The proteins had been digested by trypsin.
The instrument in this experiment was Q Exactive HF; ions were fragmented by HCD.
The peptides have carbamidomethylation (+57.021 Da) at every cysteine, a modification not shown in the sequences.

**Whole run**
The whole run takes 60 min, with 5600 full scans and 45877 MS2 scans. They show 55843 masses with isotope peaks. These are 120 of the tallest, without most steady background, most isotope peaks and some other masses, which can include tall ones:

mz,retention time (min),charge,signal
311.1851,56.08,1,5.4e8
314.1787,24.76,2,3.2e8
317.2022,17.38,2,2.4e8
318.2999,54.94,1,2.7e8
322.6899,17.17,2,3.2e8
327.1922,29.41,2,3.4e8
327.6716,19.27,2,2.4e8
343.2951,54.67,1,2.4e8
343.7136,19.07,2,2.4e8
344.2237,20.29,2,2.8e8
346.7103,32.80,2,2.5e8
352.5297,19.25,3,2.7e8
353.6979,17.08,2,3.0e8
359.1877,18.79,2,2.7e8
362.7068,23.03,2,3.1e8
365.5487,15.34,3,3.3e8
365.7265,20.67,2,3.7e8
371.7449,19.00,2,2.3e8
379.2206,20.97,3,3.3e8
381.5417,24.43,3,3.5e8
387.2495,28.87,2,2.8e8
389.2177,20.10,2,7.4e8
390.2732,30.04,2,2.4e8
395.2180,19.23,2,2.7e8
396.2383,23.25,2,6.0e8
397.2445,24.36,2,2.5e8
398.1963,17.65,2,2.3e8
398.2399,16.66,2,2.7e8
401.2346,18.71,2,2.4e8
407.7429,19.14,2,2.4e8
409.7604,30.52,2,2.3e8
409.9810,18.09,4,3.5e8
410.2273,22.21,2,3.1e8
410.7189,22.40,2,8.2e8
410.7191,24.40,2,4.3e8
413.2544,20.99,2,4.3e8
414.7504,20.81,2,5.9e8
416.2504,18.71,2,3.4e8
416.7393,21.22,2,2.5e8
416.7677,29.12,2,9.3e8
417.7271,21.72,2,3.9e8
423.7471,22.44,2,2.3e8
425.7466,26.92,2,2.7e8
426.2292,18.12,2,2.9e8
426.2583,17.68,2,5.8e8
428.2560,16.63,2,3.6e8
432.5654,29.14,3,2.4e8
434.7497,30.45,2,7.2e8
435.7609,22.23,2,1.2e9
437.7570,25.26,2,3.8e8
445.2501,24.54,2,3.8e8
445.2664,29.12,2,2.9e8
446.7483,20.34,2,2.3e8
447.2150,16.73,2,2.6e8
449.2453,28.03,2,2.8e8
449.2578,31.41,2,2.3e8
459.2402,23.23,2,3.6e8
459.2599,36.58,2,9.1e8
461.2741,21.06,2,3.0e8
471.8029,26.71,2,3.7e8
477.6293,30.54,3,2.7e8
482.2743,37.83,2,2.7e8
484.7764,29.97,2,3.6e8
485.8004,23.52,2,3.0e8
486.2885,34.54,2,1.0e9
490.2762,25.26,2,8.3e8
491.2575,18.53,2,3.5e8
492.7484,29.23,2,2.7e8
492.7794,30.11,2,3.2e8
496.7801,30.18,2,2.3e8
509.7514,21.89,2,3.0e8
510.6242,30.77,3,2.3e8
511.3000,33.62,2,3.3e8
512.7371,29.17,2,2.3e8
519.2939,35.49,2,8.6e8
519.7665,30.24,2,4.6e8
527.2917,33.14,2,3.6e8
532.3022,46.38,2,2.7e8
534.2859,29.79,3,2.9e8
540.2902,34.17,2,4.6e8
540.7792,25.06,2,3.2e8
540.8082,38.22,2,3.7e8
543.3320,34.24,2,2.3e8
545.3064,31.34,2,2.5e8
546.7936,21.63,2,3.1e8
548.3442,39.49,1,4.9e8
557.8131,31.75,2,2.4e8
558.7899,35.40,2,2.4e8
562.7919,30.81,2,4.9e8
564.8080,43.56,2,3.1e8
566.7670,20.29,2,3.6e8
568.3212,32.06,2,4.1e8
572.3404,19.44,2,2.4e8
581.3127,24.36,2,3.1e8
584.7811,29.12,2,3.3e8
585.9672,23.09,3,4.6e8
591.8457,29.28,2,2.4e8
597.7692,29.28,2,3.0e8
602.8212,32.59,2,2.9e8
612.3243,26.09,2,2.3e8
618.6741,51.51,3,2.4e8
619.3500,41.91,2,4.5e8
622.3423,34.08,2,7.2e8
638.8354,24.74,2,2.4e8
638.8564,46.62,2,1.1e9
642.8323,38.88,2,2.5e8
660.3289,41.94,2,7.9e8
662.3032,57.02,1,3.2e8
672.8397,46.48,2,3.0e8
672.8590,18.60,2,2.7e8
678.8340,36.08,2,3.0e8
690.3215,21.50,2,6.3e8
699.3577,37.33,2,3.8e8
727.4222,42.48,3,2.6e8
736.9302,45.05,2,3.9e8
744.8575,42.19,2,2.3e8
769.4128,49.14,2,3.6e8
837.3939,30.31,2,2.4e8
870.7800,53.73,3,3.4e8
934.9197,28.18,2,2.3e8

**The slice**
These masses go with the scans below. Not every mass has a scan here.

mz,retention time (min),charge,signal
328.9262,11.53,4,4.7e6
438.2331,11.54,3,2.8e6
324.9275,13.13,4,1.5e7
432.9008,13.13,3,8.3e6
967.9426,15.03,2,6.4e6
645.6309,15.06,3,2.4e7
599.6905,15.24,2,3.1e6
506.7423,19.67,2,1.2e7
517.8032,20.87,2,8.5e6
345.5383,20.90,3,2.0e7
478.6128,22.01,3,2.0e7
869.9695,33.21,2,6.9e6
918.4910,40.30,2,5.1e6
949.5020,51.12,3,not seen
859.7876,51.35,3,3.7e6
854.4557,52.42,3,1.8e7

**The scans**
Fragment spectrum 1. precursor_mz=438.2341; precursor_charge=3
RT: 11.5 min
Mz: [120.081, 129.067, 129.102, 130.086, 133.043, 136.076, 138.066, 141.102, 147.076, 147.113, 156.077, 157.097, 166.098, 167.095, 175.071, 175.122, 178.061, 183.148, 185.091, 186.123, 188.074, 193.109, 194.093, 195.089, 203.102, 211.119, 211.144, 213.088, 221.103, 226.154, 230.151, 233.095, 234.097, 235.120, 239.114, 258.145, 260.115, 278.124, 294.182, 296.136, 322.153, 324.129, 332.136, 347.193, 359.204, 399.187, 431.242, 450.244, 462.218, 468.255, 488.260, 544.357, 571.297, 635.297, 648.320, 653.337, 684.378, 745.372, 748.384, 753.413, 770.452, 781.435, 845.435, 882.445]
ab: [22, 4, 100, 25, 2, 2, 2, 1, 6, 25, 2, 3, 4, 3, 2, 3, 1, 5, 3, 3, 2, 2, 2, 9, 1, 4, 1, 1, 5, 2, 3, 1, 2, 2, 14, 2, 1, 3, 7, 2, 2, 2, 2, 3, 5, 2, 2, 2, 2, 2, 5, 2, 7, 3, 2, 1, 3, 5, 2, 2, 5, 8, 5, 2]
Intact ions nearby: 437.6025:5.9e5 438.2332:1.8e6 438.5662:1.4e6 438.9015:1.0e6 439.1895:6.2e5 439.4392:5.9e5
Matched peaks: 129.10 [y1-H2O], 147.11 [y1], 130.09 [y1-NH3], 120.08 [imm. F], 239.11 [b2], 781.44 [y7-CH4SO], 294.18 [y2], 571.30 [y5-CH4SO], 845.44 [y7], 488.26 [y4], 221.10 [b2-H2O], 211.12 [a2], 635.30 [y5], 684.38 [y6-CH4SO], 450.24 [b4-H2O], 748.38 [y6], 431.24 [y3], 882.45 [b8], 322.15 [b3-H2O], 468.26 [b4]
Sequence: HTTKPLM(ox)GHFK, probability 99%

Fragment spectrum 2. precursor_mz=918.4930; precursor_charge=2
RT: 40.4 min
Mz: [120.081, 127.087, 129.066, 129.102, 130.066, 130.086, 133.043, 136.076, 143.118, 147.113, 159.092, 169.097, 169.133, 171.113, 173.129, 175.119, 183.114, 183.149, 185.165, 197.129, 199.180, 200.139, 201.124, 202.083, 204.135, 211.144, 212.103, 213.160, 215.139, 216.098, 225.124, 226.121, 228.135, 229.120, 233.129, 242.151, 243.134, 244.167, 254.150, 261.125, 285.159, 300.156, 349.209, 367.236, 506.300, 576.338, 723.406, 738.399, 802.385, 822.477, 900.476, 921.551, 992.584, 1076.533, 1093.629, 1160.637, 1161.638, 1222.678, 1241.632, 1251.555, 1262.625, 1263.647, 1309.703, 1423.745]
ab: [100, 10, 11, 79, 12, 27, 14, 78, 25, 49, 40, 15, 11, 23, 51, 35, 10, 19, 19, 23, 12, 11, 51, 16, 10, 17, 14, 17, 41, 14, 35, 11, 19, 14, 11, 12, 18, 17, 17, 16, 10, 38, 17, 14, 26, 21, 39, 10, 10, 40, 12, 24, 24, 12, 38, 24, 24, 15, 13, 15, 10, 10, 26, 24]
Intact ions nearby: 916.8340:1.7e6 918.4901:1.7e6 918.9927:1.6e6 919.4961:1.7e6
Matched peaks: 120.08 [imm. F], 129.10 [y1-H2O], 147.11 [y1], 215.14 [a2], 822.48 [y7], 723.41 [y6], 1093.63 [y10], 300.16 [b3], 225.12 [b2-H2O], 130.09 [y1-NH3], 1309.70 [y12], 1423.75 [y13], 921.55 [y8], 992.58 [y9], 576.34 [y5], 243.13 [b2], 349.21 [y3], 1222.68 [y11], 285.16 [internal GLN]
Sequence: ELGLNSETAVVFNLTTK, probability 99%

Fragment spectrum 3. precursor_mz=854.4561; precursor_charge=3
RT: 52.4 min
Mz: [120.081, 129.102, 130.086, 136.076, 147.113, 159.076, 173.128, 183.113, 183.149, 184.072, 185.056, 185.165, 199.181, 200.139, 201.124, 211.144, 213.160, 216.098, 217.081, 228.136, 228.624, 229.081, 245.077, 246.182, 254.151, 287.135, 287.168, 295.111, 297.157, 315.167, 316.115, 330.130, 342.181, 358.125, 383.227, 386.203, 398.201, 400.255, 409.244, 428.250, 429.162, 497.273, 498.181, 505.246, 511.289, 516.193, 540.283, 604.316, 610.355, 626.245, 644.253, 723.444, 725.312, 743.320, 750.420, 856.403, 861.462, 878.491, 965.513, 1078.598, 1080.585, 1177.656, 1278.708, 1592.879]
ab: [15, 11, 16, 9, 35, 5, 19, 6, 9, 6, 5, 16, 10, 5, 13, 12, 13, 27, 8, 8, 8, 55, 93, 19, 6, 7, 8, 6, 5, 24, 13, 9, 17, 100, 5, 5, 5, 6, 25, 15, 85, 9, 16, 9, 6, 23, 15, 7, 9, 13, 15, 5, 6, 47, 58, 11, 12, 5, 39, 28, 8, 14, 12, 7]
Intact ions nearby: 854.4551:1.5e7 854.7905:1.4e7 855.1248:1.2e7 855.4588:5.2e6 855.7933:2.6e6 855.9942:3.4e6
Matched peaks: 358.13 [b3], 245.08 [internal DE], 429.16 [b4], 750.42 [y6], 229.08 [b2], 743.32 [b7], 965.51 [y8], 147.11 [y1], 1078.60 [y9], 216.10 [internal SQ], 409.24 [y3], 315.17 [internal SQV], 516.19 [b5], 246.18 [y2], 173.13 [internal TV-CO], 130.09 [y1-NH3], 185.17 [internal VL-CO], 498.18 [b5-H2O], 540.28 [y4], 428.25 [internal SQVL], 644.25 [b6], 1177.66 [y10], 213.16 [internal VL], 201.12 [internal TV], 626.25 [b6-H2O], 316.12 [internal DEA], 1278.71 [y11], 861.46 [y7-NH3], 211.14 [internal PL], 856.40 [b8], 129.10 [y1-H2O], 183.15 [internal PL-CO], 136.08 [imm. Y], 505.25 [internal PLMY], 330.13 [a3], 228.14 [internal QV], 217.08 [internal DE-CO], 604.32 [internal PLMYV], 287.14 [internal ASQ], 1592.88 [y15], 295.11 [internal MY], 183.11 [internal TV-H2O], 725.31 [b7-H2O], 386.20 [internal ASQV], 297.16 [internal SQV-H2O], 878.49 [y7], 200.14 [internal QV-CO], 159.08 [internal AS]
Sequence: (ac)-ADEASQVLLGSGLTVLSQPLMYVK, probability 99%

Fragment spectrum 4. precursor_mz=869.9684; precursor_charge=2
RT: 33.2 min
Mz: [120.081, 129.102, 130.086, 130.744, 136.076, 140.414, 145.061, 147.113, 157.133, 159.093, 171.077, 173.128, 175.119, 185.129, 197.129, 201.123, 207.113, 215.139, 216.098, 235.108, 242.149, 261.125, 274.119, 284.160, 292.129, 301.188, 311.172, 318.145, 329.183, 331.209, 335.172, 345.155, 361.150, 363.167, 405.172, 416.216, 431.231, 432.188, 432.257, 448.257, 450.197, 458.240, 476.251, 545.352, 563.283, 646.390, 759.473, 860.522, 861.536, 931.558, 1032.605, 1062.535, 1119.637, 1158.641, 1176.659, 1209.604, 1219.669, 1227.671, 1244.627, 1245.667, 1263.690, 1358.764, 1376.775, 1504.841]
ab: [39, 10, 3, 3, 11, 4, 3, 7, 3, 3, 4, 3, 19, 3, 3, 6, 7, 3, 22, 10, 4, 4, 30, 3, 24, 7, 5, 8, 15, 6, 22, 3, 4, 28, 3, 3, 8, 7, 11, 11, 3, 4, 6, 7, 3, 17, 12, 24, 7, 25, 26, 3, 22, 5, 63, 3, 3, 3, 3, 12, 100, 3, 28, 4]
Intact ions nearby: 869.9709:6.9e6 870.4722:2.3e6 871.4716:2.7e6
Matched peaks: 1263.69 [y13], 1176.66 [y12], 120.08 [imm. F], 274.12 [b3-H2O], 363.17 [b4], 1376.78 [y14], 1032.61 [y10], 931.56 [y9], 860.52 [y8], 292.13 [b3], 216.10 [internal SGA], 335.17 [a4], 1119.64 [y11], 175.12 [y1], 646.39 [y6], 329.18 [internal SGAL], 759.47 [y7], 432.26 [y4], 448.26 [a5], 235.11 [b2], 207.11 [a2], 201.12 [internal LS], 331.21 [y3], 476.25 [b5], 1158.64 [y12-H2O], 242.15 [internal GAL], 1504.84 [y16], 458.24 [b5-H2O], 145.06 [internal SG], 197.13 [internal TL-H2O], 345.16 [b4-H2O], 1358.76 [y14-H2O], 157.13 [internal AL-CO], 173.13 [internal LS-CO], 215.14 [internal TL], 563.28 [b6], 185.13 [internal AL]
Sequence: FSGALSGSTATLTITGVR, probability 99%

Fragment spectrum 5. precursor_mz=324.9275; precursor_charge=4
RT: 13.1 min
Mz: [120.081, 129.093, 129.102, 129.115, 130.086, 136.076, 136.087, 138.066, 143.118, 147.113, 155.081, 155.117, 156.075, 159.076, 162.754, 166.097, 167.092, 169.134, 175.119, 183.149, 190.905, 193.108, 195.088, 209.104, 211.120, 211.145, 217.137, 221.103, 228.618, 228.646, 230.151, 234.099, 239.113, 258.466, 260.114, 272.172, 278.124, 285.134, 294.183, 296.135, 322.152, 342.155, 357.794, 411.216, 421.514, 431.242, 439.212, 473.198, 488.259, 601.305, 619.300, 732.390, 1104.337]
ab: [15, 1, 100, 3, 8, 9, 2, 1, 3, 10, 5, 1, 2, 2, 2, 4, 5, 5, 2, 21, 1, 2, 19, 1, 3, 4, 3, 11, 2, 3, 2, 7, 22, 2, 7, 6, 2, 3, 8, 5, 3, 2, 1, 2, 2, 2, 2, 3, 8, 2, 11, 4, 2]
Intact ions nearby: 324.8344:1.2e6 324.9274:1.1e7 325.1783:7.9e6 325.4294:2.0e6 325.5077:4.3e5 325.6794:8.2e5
Relative to scan 1, this peptide measures about 16.00 Da lighter. The peaks in common include scan 1's b2, y1, y2, y3 and y4. Shifted by that mass: that scan's y5 to 619.30, y6 to 732.39.
Matched peaks: 129.10 [y1-H2O], 239.11 [b2], 120.08 [imm. F], 221.10 [b2-H2O], 619.30 [y5], 147.11 [y1], 488.26 [y4], 294.18 [y2], 130.09 [y1-NH3], 732.39 [y6], 322.15 [b3-H2O], 211.12 [a2], 473.20 [internal MGHF], 439.21 [internal LMGH], 342.16 [internal GHF], 431.24 [y3]
Sequence: HTTKPLMGHFK, probability 99%

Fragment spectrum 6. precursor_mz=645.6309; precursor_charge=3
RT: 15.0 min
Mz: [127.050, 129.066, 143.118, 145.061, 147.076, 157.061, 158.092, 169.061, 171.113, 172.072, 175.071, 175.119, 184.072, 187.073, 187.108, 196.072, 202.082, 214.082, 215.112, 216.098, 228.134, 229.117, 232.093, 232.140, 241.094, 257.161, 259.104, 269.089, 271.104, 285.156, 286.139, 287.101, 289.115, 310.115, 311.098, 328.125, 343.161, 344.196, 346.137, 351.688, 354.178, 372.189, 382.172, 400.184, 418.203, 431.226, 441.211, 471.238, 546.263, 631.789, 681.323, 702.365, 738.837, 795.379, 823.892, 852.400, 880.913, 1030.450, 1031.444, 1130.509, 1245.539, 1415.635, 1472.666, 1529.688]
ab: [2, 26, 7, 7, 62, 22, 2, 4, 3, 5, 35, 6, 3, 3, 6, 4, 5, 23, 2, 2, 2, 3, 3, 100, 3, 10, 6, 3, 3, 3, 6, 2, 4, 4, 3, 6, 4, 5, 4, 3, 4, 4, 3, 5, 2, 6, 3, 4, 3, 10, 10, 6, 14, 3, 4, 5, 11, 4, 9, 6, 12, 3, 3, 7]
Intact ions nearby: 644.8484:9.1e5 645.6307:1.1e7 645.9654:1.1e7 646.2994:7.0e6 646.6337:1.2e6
Matched peaks: 232.14 [y2], 147.08 [a2], 175.07 [b2], 214.08 [b3-H2O], 157.06 [b2-H2O], 738.84 [y13++], 1245.54 [y11-NH3], 880.91 [y17++], 631.79 [y11++], 681.32 [y12++], 143.12 [internal GL-CO], 145.06 [internal SG], 328.13 [b5-H2O], 259.10 [internal SGGG], 175.12 [y1], 286.14 [internal GLD], 702.37 [y6], 187.11 [internal VS], 172.07 [internal GGG], 852.40 [y16++], 202.08 [internal SGG], 343.16 [internal GGLD], 346.14 [b5], 1030.45 [y9-NH3], 823.89 [y15++], 289.12 [b4], 184.07 [internal SGG-H2O], 795.38 [y14++], 271.10 [b4-H2O], 546.26 [y5], 229.12 [internal LD], 441.21 [b6-H2O], 187.07 [internal AD], 285.16 [internal GGGL], 232.09 [b3], 351.69 [y6++], 171.11 [internal GL], 216.10 [internal SQ], 127.05 [internal SG-H2O], 215.11 [y2-NH3], 228.13 [internal GGL], 418.20 [y4], 158.09 [y1-NH3]
Sequence: SSGGGLDVSQTEDRQADGR, probability 99%

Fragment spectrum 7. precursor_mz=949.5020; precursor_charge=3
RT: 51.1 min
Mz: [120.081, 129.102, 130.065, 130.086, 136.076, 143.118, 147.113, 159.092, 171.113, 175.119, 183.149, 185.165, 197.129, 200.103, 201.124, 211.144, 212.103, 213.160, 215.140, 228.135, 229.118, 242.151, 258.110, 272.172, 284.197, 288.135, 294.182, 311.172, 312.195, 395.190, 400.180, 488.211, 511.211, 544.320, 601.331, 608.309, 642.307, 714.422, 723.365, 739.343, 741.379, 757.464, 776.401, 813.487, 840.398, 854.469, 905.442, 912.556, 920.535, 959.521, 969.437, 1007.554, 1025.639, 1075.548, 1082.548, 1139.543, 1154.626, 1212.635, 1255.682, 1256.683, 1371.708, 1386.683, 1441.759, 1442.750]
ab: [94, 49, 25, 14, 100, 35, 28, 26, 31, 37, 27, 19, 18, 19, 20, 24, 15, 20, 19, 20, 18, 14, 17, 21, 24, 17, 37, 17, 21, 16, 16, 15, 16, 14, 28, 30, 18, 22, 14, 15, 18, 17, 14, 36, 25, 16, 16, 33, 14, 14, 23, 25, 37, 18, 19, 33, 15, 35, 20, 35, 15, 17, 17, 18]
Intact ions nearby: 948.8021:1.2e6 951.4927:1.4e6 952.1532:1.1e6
Matched peaks: 129.10 [y1-H2O], 1139.54 [y11], 608.31 [y6], 147.11 [y1], 840.40 [y8], 969.44 [y9], 642.31 [b7], 1075.55 [y11-CH4SO], 741.38 [b8], 258.11 [b3], 395.19 [y3], 905.44 [y9-CH4SO], 854.47 [b9], 511.21 [b6-H2O], 739.34 [y7], 776.40 [y8-CH4SO], 723.37 [b8-H2O], 130.09 [y1-NH3]
Sequence: EAGVGDIVLLDVTPLTLGIETMGGVM(ox)TK as its M+1 isotope, probability 90%

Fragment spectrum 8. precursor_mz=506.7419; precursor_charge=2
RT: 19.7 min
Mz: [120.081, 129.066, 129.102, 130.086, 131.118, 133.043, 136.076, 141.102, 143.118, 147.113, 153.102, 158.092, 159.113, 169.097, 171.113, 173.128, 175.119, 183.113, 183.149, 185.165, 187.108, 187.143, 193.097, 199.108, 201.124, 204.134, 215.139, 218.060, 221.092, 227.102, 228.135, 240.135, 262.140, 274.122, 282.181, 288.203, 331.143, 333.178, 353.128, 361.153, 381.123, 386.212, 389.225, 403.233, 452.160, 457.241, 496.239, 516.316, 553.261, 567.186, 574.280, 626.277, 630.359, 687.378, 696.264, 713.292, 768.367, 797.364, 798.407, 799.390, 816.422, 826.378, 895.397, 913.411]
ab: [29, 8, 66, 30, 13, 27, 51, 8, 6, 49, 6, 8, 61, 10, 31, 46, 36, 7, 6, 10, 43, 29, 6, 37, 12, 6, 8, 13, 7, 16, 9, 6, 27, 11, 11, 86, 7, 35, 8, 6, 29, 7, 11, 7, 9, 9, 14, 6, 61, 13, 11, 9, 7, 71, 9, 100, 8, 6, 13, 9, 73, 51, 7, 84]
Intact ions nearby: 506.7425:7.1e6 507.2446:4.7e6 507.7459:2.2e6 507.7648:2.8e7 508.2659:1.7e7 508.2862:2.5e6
Matched peaks: 713.29 [y6], 913.41 [y8], 129.10 [y1-H2O], 553.26 [y5], 159.11 [a2], 136.08 [imm. Y], 826.38 [y7], 147.11 [y1], 173.13 [internal SL-CO], 187.11 [b2], 333.18 [y3], 130.09 [y1-NH3], 381.12 [internal CGY], 133.04 [imm. C(cam)], 262.14 [y2], 496.24 [y4], 218.06 [internal CG], 201.12 [internal SL], 282.18 [b3-H2O], 274.12 [internal LC], 169.10 [b2-H2O], 452.16 [internal CGYA], 696.26 [y6-NH3], 331.14 [internal LCG], 221.09 [internal GY], 895.40 [y8-H2O], 183.11 [internal SL-H2O], 361.15 [internal SLC], 193.10 [internal GY-CO]
Sequence: VSLCGYADK, probability 99%

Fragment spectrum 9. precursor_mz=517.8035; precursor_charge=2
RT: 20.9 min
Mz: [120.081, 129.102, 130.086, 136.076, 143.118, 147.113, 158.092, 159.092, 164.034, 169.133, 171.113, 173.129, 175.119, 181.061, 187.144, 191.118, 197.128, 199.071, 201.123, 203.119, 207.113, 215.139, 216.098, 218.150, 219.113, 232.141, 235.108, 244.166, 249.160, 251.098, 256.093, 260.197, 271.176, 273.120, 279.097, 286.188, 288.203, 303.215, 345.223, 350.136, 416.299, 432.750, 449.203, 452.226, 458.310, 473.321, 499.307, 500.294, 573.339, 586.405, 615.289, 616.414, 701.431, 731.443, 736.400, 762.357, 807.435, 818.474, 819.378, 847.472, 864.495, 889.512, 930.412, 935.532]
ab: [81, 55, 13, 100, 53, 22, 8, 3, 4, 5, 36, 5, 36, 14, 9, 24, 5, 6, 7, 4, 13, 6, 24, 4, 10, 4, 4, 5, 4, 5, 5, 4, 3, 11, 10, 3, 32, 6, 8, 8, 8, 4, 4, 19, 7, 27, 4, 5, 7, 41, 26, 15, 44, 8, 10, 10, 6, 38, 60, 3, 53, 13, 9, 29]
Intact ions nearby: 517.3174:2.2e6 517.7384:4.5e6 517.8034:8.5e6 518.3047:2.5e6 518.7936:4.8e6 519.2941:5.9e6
Matched peaks: 136.08 [imm. Y], 129.10 [y1-H2O], 143.12 [a2], 864.50 [y7], 701.43 [y6], 586.41 [y5], 171.11 [b2], 935.53 [y8], 473.32 [y4], 147.11 [y1], 130.09 [y1-NH3], 207.11 [internal AY-CO], 279.10 [internal YD], 416.30 [y3], 350.14 [internal AYD], 303.22 [y2], 235.11 [internal AY], 432.75 [y7++], 449.20 [b4], 847.47 [y7-NH3], 286.19 [y2-NH3]
Sequence: VAYDLGLRK, probability 99%

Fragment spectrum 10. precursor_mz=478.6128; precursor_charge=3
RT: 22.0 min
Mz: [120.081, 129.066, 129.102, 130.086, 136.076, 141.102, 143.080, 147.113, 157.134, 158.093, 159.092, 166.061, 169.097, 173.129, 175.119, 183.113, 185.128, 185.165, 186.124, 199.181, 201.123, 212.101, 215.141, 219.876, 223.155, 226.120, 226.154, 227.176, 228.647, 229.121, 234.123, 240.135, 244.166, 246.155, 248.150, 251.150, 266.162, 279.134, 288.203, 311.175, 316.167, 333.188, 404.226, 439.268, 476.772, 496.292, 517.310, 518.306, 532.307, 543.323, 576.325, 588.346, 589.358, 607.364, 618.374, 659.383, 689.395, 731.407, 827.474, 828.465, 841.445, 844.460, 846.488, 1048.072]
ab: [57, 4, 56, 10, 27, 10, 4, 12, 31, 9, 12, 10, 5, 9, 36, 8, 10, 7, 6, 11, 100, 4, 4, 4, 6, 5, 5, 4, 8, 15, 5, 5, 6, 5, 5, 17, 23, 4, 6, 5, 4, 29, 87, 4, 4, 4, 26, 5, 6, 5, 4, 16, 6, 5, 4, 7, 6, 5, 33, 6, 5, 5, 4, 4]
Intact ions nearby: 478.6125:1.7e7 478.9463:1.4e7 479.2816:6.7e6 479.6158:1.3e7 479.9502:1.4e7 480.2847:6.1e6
Matched peaks: 201.12 [a2], 404.23 [y4], 175.12 [y1], 827.47 [y9], 157.13 [internal AI-CO], 333.19 [y3], 517.31 [y5], 266.16 [internal HK], 251.15 [internal LH], 588.35 [y6], 229.12 [b2], 199.18 [internal LL-CO], 141.10 [internal PA-CO], 185.13 [internal AI], 158.09 [y1-NH3], 659.38 [y7], 828.47 [b8-H2O], 223.16 [internal LH-CO], 240.14 [b4++], 607.36 [b5], 246.16 [y2], 226.15 [internal KP], 169.10 [internal PA], 846.49 [b8], 143.08 [internal AA], 227.18 [internal LL]
Sequence: DLLHKPAAAIASAR, probability 99%

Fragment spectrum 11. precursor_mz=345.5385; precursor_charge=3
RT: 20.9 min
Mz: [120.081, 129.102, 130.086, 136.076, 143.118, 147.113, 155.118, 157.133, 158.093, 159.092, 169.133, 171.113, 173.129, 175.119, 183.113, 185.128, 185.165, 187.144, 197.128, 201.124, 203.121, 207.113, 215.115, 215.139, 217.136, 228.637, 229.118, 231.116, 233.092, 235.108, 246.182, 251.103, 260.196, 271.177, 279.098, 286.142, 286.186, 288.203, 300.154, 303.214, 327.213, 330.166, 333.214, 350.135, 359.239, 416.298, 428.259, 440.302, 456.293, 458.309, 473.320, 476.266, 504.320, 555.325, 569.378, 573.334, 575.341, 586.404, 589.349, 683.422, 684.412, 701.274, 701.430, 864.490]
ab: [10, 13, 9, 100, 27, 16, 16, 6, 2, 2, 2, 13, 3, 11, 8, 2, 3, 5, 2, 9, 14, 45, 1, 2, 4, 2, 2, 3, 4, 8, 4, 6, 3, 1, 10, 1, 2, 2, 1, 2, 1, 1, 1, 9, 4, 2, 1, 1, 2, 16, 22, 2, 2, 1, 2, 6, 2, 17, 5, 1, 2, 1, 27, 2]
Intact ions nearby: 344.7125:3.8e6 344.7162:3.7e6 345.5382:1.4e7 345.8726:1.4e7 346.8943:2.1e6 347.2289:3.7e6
The same neutral mass as scan 9, in a different charge state and at about the same time. The peaks in common include scan 9's b2, y1, y2, y3, y4, y5, y6 and y7.
Matched peaks: 136.08 [imm. Y], 207.11 [internal AY-CO], 143.12 [a2], 701.43 [y6], 473.32 [y4], 586.40 [y5], 147.11 [y1], 129.10 [y1-H2O], 171.11 [b2], 279.10 [internal YD], 130.09 [y1-NH3], 201.12 [internal DL-CO], 350.14 [internal AYD], 235.11 [internal AY], 251.10 [internal YD-CO], 416.30 [y3], 864.49 [y7], 303.21 [y2], 456.29 [y4-NH3], 286.19 [y2-NH3], 229.12 [internal DL], 569.38 [y5-NH3], 683.42 [y6-H2O], 327.21 [internal GLR], 286.14 [internal DLG]
Sequence: VAYDLGLRK, probability 99%

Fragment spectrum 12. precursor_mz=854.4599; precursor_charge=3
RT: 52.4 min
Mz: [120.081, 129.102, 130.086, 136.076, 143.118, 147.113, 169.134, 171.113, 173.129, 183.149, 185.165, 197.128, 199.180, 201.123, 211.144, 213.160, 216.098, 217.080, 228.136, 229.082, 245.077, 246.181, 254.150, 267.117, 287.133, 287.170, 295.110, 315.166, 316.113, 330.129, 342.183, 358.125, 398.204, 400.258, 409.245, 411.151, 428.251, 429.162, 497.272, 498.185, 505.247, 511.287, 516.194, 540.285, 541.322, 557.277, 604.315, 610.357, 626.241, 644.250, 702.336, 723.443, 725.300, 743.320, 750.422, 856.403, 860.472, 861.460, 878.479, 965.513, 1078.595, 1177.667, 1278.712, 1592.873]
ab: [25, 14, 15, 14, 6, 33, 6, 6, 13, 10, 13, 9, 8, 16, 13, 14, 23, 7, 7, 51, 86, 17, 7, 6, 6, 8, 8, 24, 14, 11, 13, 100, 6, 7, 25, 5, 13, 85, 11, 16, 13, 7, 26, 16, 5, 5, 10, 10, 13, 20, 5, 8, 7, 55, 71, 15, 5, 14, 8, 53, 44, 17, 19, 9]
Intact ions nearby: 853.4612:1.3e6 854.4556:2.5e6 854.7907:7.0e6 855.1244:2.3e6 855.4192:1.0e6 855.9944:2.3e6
The same precursor as scan 3 and at about the same time. Recurring here: scan 3's y4, y6, y7, y8, y9, y10, y11 and y15.
Matched peaks: 358.13 [b3], 245.08 [internal DE], 429.16 [b4], 750.42 [y6], 743.32 [b7], 965.51 [y8], 229.08 [b2], 1078.60 [y9], 147.11 [y1], 516.19 [b5], 409.25 [y3], 315.17 [internal SQV], 216.10 [internal SQ], 644.25 [b6], 1278.71 [y11], 1177.67 [y10], 246.18 [y2], 201.12 [internal TV], 498.19 [b5-H2O], 540.29 [y4], 130.09 [y1-NH3], 856.40 [b8], 861.46 [y7-NH3], 129.10 [y1-H2O], 213.16 [internal VL], 136.08 [imm. Y], 316.11 [internal DEA], 185.17 [internal VL-CO], 342.18 [internal PLM], 626.24 [b6-H2O], 428.25 [internal SQVL], 173.13 [internal TV-CO], 211.14 [internal PL], 505.25 [internal PLMY], 330.13 [a3], 183.15 [internal PL-CO], 604.32 [internal PLMYV], 1592.87 [y15], 878.48 [y7], 295.11 [internal MY], 217.08 [internal DE-CO], 228.14 [internal QV], 143.12 [internal LG-CO], 171.11 [internal LG], 287.13 [internal ASQ], 267.12 [internal MY-CO], 411.15 [b4-H2O]
Sequence: (ac)-ADEASQVLLGSGLTVLSQPLMYVK, probability 99%

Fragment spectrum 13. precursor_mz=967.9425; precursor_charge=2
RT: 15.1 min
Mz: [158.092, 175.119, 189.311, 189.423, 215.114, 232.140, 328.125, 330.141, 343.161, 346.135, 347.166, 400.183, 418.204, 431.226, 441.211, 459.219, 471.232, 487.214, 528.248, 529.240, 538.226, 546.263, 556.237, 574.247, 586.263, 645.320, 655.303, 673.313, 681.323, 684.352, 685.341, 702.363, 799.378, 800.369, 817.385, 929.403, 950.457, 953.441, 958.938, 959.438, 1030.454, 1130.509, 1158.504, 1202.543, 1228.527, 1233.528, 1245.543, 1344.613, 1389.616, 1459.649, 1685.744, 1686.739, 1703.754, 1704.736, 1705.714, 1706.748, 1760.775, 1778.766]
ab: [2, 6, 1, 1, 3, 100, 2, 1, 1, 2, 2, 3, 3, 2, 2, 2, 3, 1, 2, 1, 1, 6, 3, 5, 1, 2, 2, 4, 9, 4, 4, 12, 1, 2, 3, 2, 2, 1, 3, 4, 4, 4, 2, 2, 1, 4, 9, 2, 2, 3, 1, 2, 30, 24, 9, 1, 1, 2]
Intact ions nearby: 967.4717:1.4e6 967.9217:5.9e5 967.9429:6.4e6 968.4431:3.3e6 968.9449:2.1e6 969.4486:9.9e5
The same neutral mass as scan 6, in a different charge state and at about the same time. Recurring here: scan 6's b5, y1, y2, y4, y5, y6 and y12++.
Matched peaks: 232.14 [y2], 1703.75 [b17], 702.36 [y6], 681.32 [y12++], 1245.54 [y11-NH3], 546.26 [y5], 175.12 [y1], 574.25 [b7], 1030.45 [y9-NH3], 685.34 [y6-NH3], 959.44 [parent-NH3++], 684.35 [y6-H2O], 673.31 [b8], 1233.53 [b13], 817.39 [y7], 1459.65 [y13-NH3], 471.23 [internal DRQA], 556.24 [b7-H2O], 215.11 [y2-NH3], 418.20 [y4], 958.94 [parent-H2O++], 431.23 [a6], 347.17 [y3], 800.37 [y7-NH3], 1158.50 [y10-NH3], 1344.61 [y12-NH3], 929.40 [y8-NH3], 328.13 [b5-H2O], 158.09 [y1-NH3], 441.21 [b6-H2O], 655.30 [b8-H2O], 346.14 [b5], 459.22 [b6], 528.25 [y5-H2O], 645.32 [a8], 1389.62 [b14], 1686.74 [b17-H2O iso1], 1760.78 [b18], 1685.74 [b17-H2O], 343.16 [internal GGLD], 529.24 [y5-NH3], 799.38 [y7-H2O], 330.14 [y3-NH3]
Sequence: SSGGGLDVSQTEDRQADGR, probability 99%

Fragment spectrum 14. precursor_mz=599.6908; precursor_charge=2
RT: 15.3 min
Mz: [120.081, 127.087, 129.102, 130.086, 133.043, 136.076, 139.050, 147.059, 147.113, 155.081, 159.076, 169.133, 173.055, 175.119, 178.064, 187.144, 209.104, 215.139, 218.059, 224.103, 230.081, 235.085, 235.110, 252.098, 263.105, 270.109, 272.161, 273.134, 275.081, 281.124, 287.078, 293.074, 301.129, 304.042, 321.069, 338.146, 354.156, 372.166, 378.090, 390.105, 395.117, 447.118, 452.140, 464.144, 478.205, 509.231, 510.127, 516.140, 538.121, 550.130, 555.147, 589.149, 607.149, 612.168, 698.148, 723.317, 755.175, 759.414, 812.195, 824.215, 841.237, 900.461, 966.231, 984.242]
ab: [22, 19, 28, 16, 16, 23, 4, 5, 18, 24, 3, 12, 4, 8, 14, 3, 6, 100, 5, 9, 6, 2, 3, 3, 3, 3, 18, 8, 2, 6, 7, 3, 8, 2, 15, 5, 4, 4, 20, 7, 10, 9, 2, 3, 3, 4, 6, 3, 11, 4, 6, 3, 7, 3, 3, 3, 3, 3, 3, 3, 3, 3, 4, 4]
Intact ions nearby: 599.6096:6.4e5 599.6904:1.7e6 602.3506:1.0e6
Matched peaks: 215.14 [y2], 378.09 [b3], 272.16 [y3], 133.04 [a1], 321.07 [b2], 538.12 [b4], 390.11 [internal CGGD], 510.13 [a4], 984.24 [b9], 966.23 [b9-H2O], 698.15 [b5], 270.11 [internal DGP], 755.18 [b6], 293.07 [a2], 812.20 [b7], 275.08 [internal CGG]
Sequence: CCGCCGGDGPV, probability 98%

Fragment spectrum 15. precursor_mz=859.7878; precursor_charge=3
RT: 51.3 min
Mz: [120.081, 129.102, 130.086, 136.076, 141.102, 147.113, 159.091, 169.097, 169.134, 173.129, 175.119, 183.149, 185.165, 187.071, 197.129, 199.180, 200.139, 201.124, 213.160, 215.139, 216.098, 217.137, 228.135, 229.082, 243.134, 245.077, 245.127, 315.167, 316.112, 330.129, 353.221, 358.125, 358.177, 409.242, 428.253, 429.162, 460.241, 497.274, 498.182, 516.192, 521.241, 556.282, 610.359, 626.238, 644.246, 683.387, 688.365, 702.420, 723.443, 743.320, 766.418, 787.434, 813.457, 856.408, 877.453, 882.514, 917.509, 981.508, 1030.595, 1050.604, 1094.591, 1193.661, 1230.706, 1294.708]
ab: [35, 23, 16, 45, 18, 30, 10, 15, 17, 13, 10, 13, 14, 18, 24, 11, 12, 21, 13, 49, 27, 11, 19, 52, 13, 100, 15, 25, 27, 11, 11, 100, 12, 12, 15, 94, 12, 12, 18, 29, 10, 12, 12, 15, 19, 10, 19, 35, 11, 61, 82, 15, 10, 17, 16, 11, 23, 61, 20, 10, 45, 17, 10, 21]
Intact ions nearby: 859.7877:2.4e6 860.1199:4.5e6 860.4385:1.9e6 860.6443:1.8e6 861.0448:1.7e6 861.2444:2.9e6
Against scan 12, this peptide measures about 15.98 Da heavier. Shared peaks include scan 12's b3, b4, b5, b6, b7, b8, y1 and y3. Shifted by that mass: scan 12's y4 to 556.28, y6 to 766.42, y8 to 981.51, y9 to 1094.59, y10 to 1193.66.
Matched peaks: 245.08 [internal DE], 358.13 [b3], 429.16 [b4], 766.42 [y6], 743.32 [b7], 981.51 [y8], 229.08 [b2], 215.14 [internal LT], 1094.59 [y9], 136.08 [imm. Y], 702.42 [y6-CH4SO], 147.11 [y1], 516.19 [b5], 216.10 [internal SQ], 316.11 [internal DEA], 315.17 [internal SQV], 197.13 [internal LT-H2O], 129.10 [y1-H2O], 917.51 [y8-CH4SO], 201.12 [internal TV], 1294.71 [y11], 1030.60 [y9-CH4SO], 228.14 [internal QV], 644.25 [b6], 498.18 [b5-H2O], 856.41 [b8], 1193.66 [y10], 130.09 [y1-NH3], 877.45 [y7-NH3], 428.25 [internal SQVL], 626.24 [b6-H2O], 185.17 [internal VL-CO], 213.16 [internal VL], 173.13 [internal TV-CO], 200.14 [internal QV-CO], 409.24 [y3], 556.28 [y4], 358.18 [internal PLM(ox)], 330.13 [a3], 1230.71 [y11-CH4SO], 521.24 [internal PLM(ox)Y]
Sequence: (ac)-ADEASQVLLGSGLTVLSQPLM(ox)YVK, probability 99%

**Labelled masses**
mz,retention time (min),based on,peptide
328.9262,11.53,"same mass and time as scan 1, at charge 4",HTTKPLM(ox)GHFK
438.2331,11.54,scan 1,HTTKPLM(ox)GHFK
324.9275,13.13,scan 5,HTTKPLMGHFK
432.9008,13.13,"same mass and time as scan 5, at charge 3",HTTKPLMGHFK
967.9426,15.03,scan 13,SSGGGLDVSQTEDRQADGR
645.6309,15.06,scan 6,SSGGGLDVSQTEDRQADGR
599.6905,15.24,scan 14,CCGCCGGDGPV
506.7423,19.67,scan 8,VSLCGYADK
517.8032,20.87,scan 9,VAYDLGLRK
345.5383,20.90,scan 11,VAYDLGLRK
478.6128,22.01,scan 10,DLLHKPAAAIASAR
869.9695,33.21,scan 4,FSGALSGSTATLTITGVR
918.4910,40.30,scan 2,ELGLNSETAVVFNLTTK
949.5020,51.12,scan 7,EAGVGDIVLLDVTPLTLGIETMGGVM(ox)TK as its M+1 isotope
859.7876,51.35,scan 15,(ac)-ADEASQVLLGSGLTVLSQPLM(ox)YVK
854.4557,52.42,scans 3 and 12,(ac)-ADEASQVLLGSGLTVLSQPLMYVK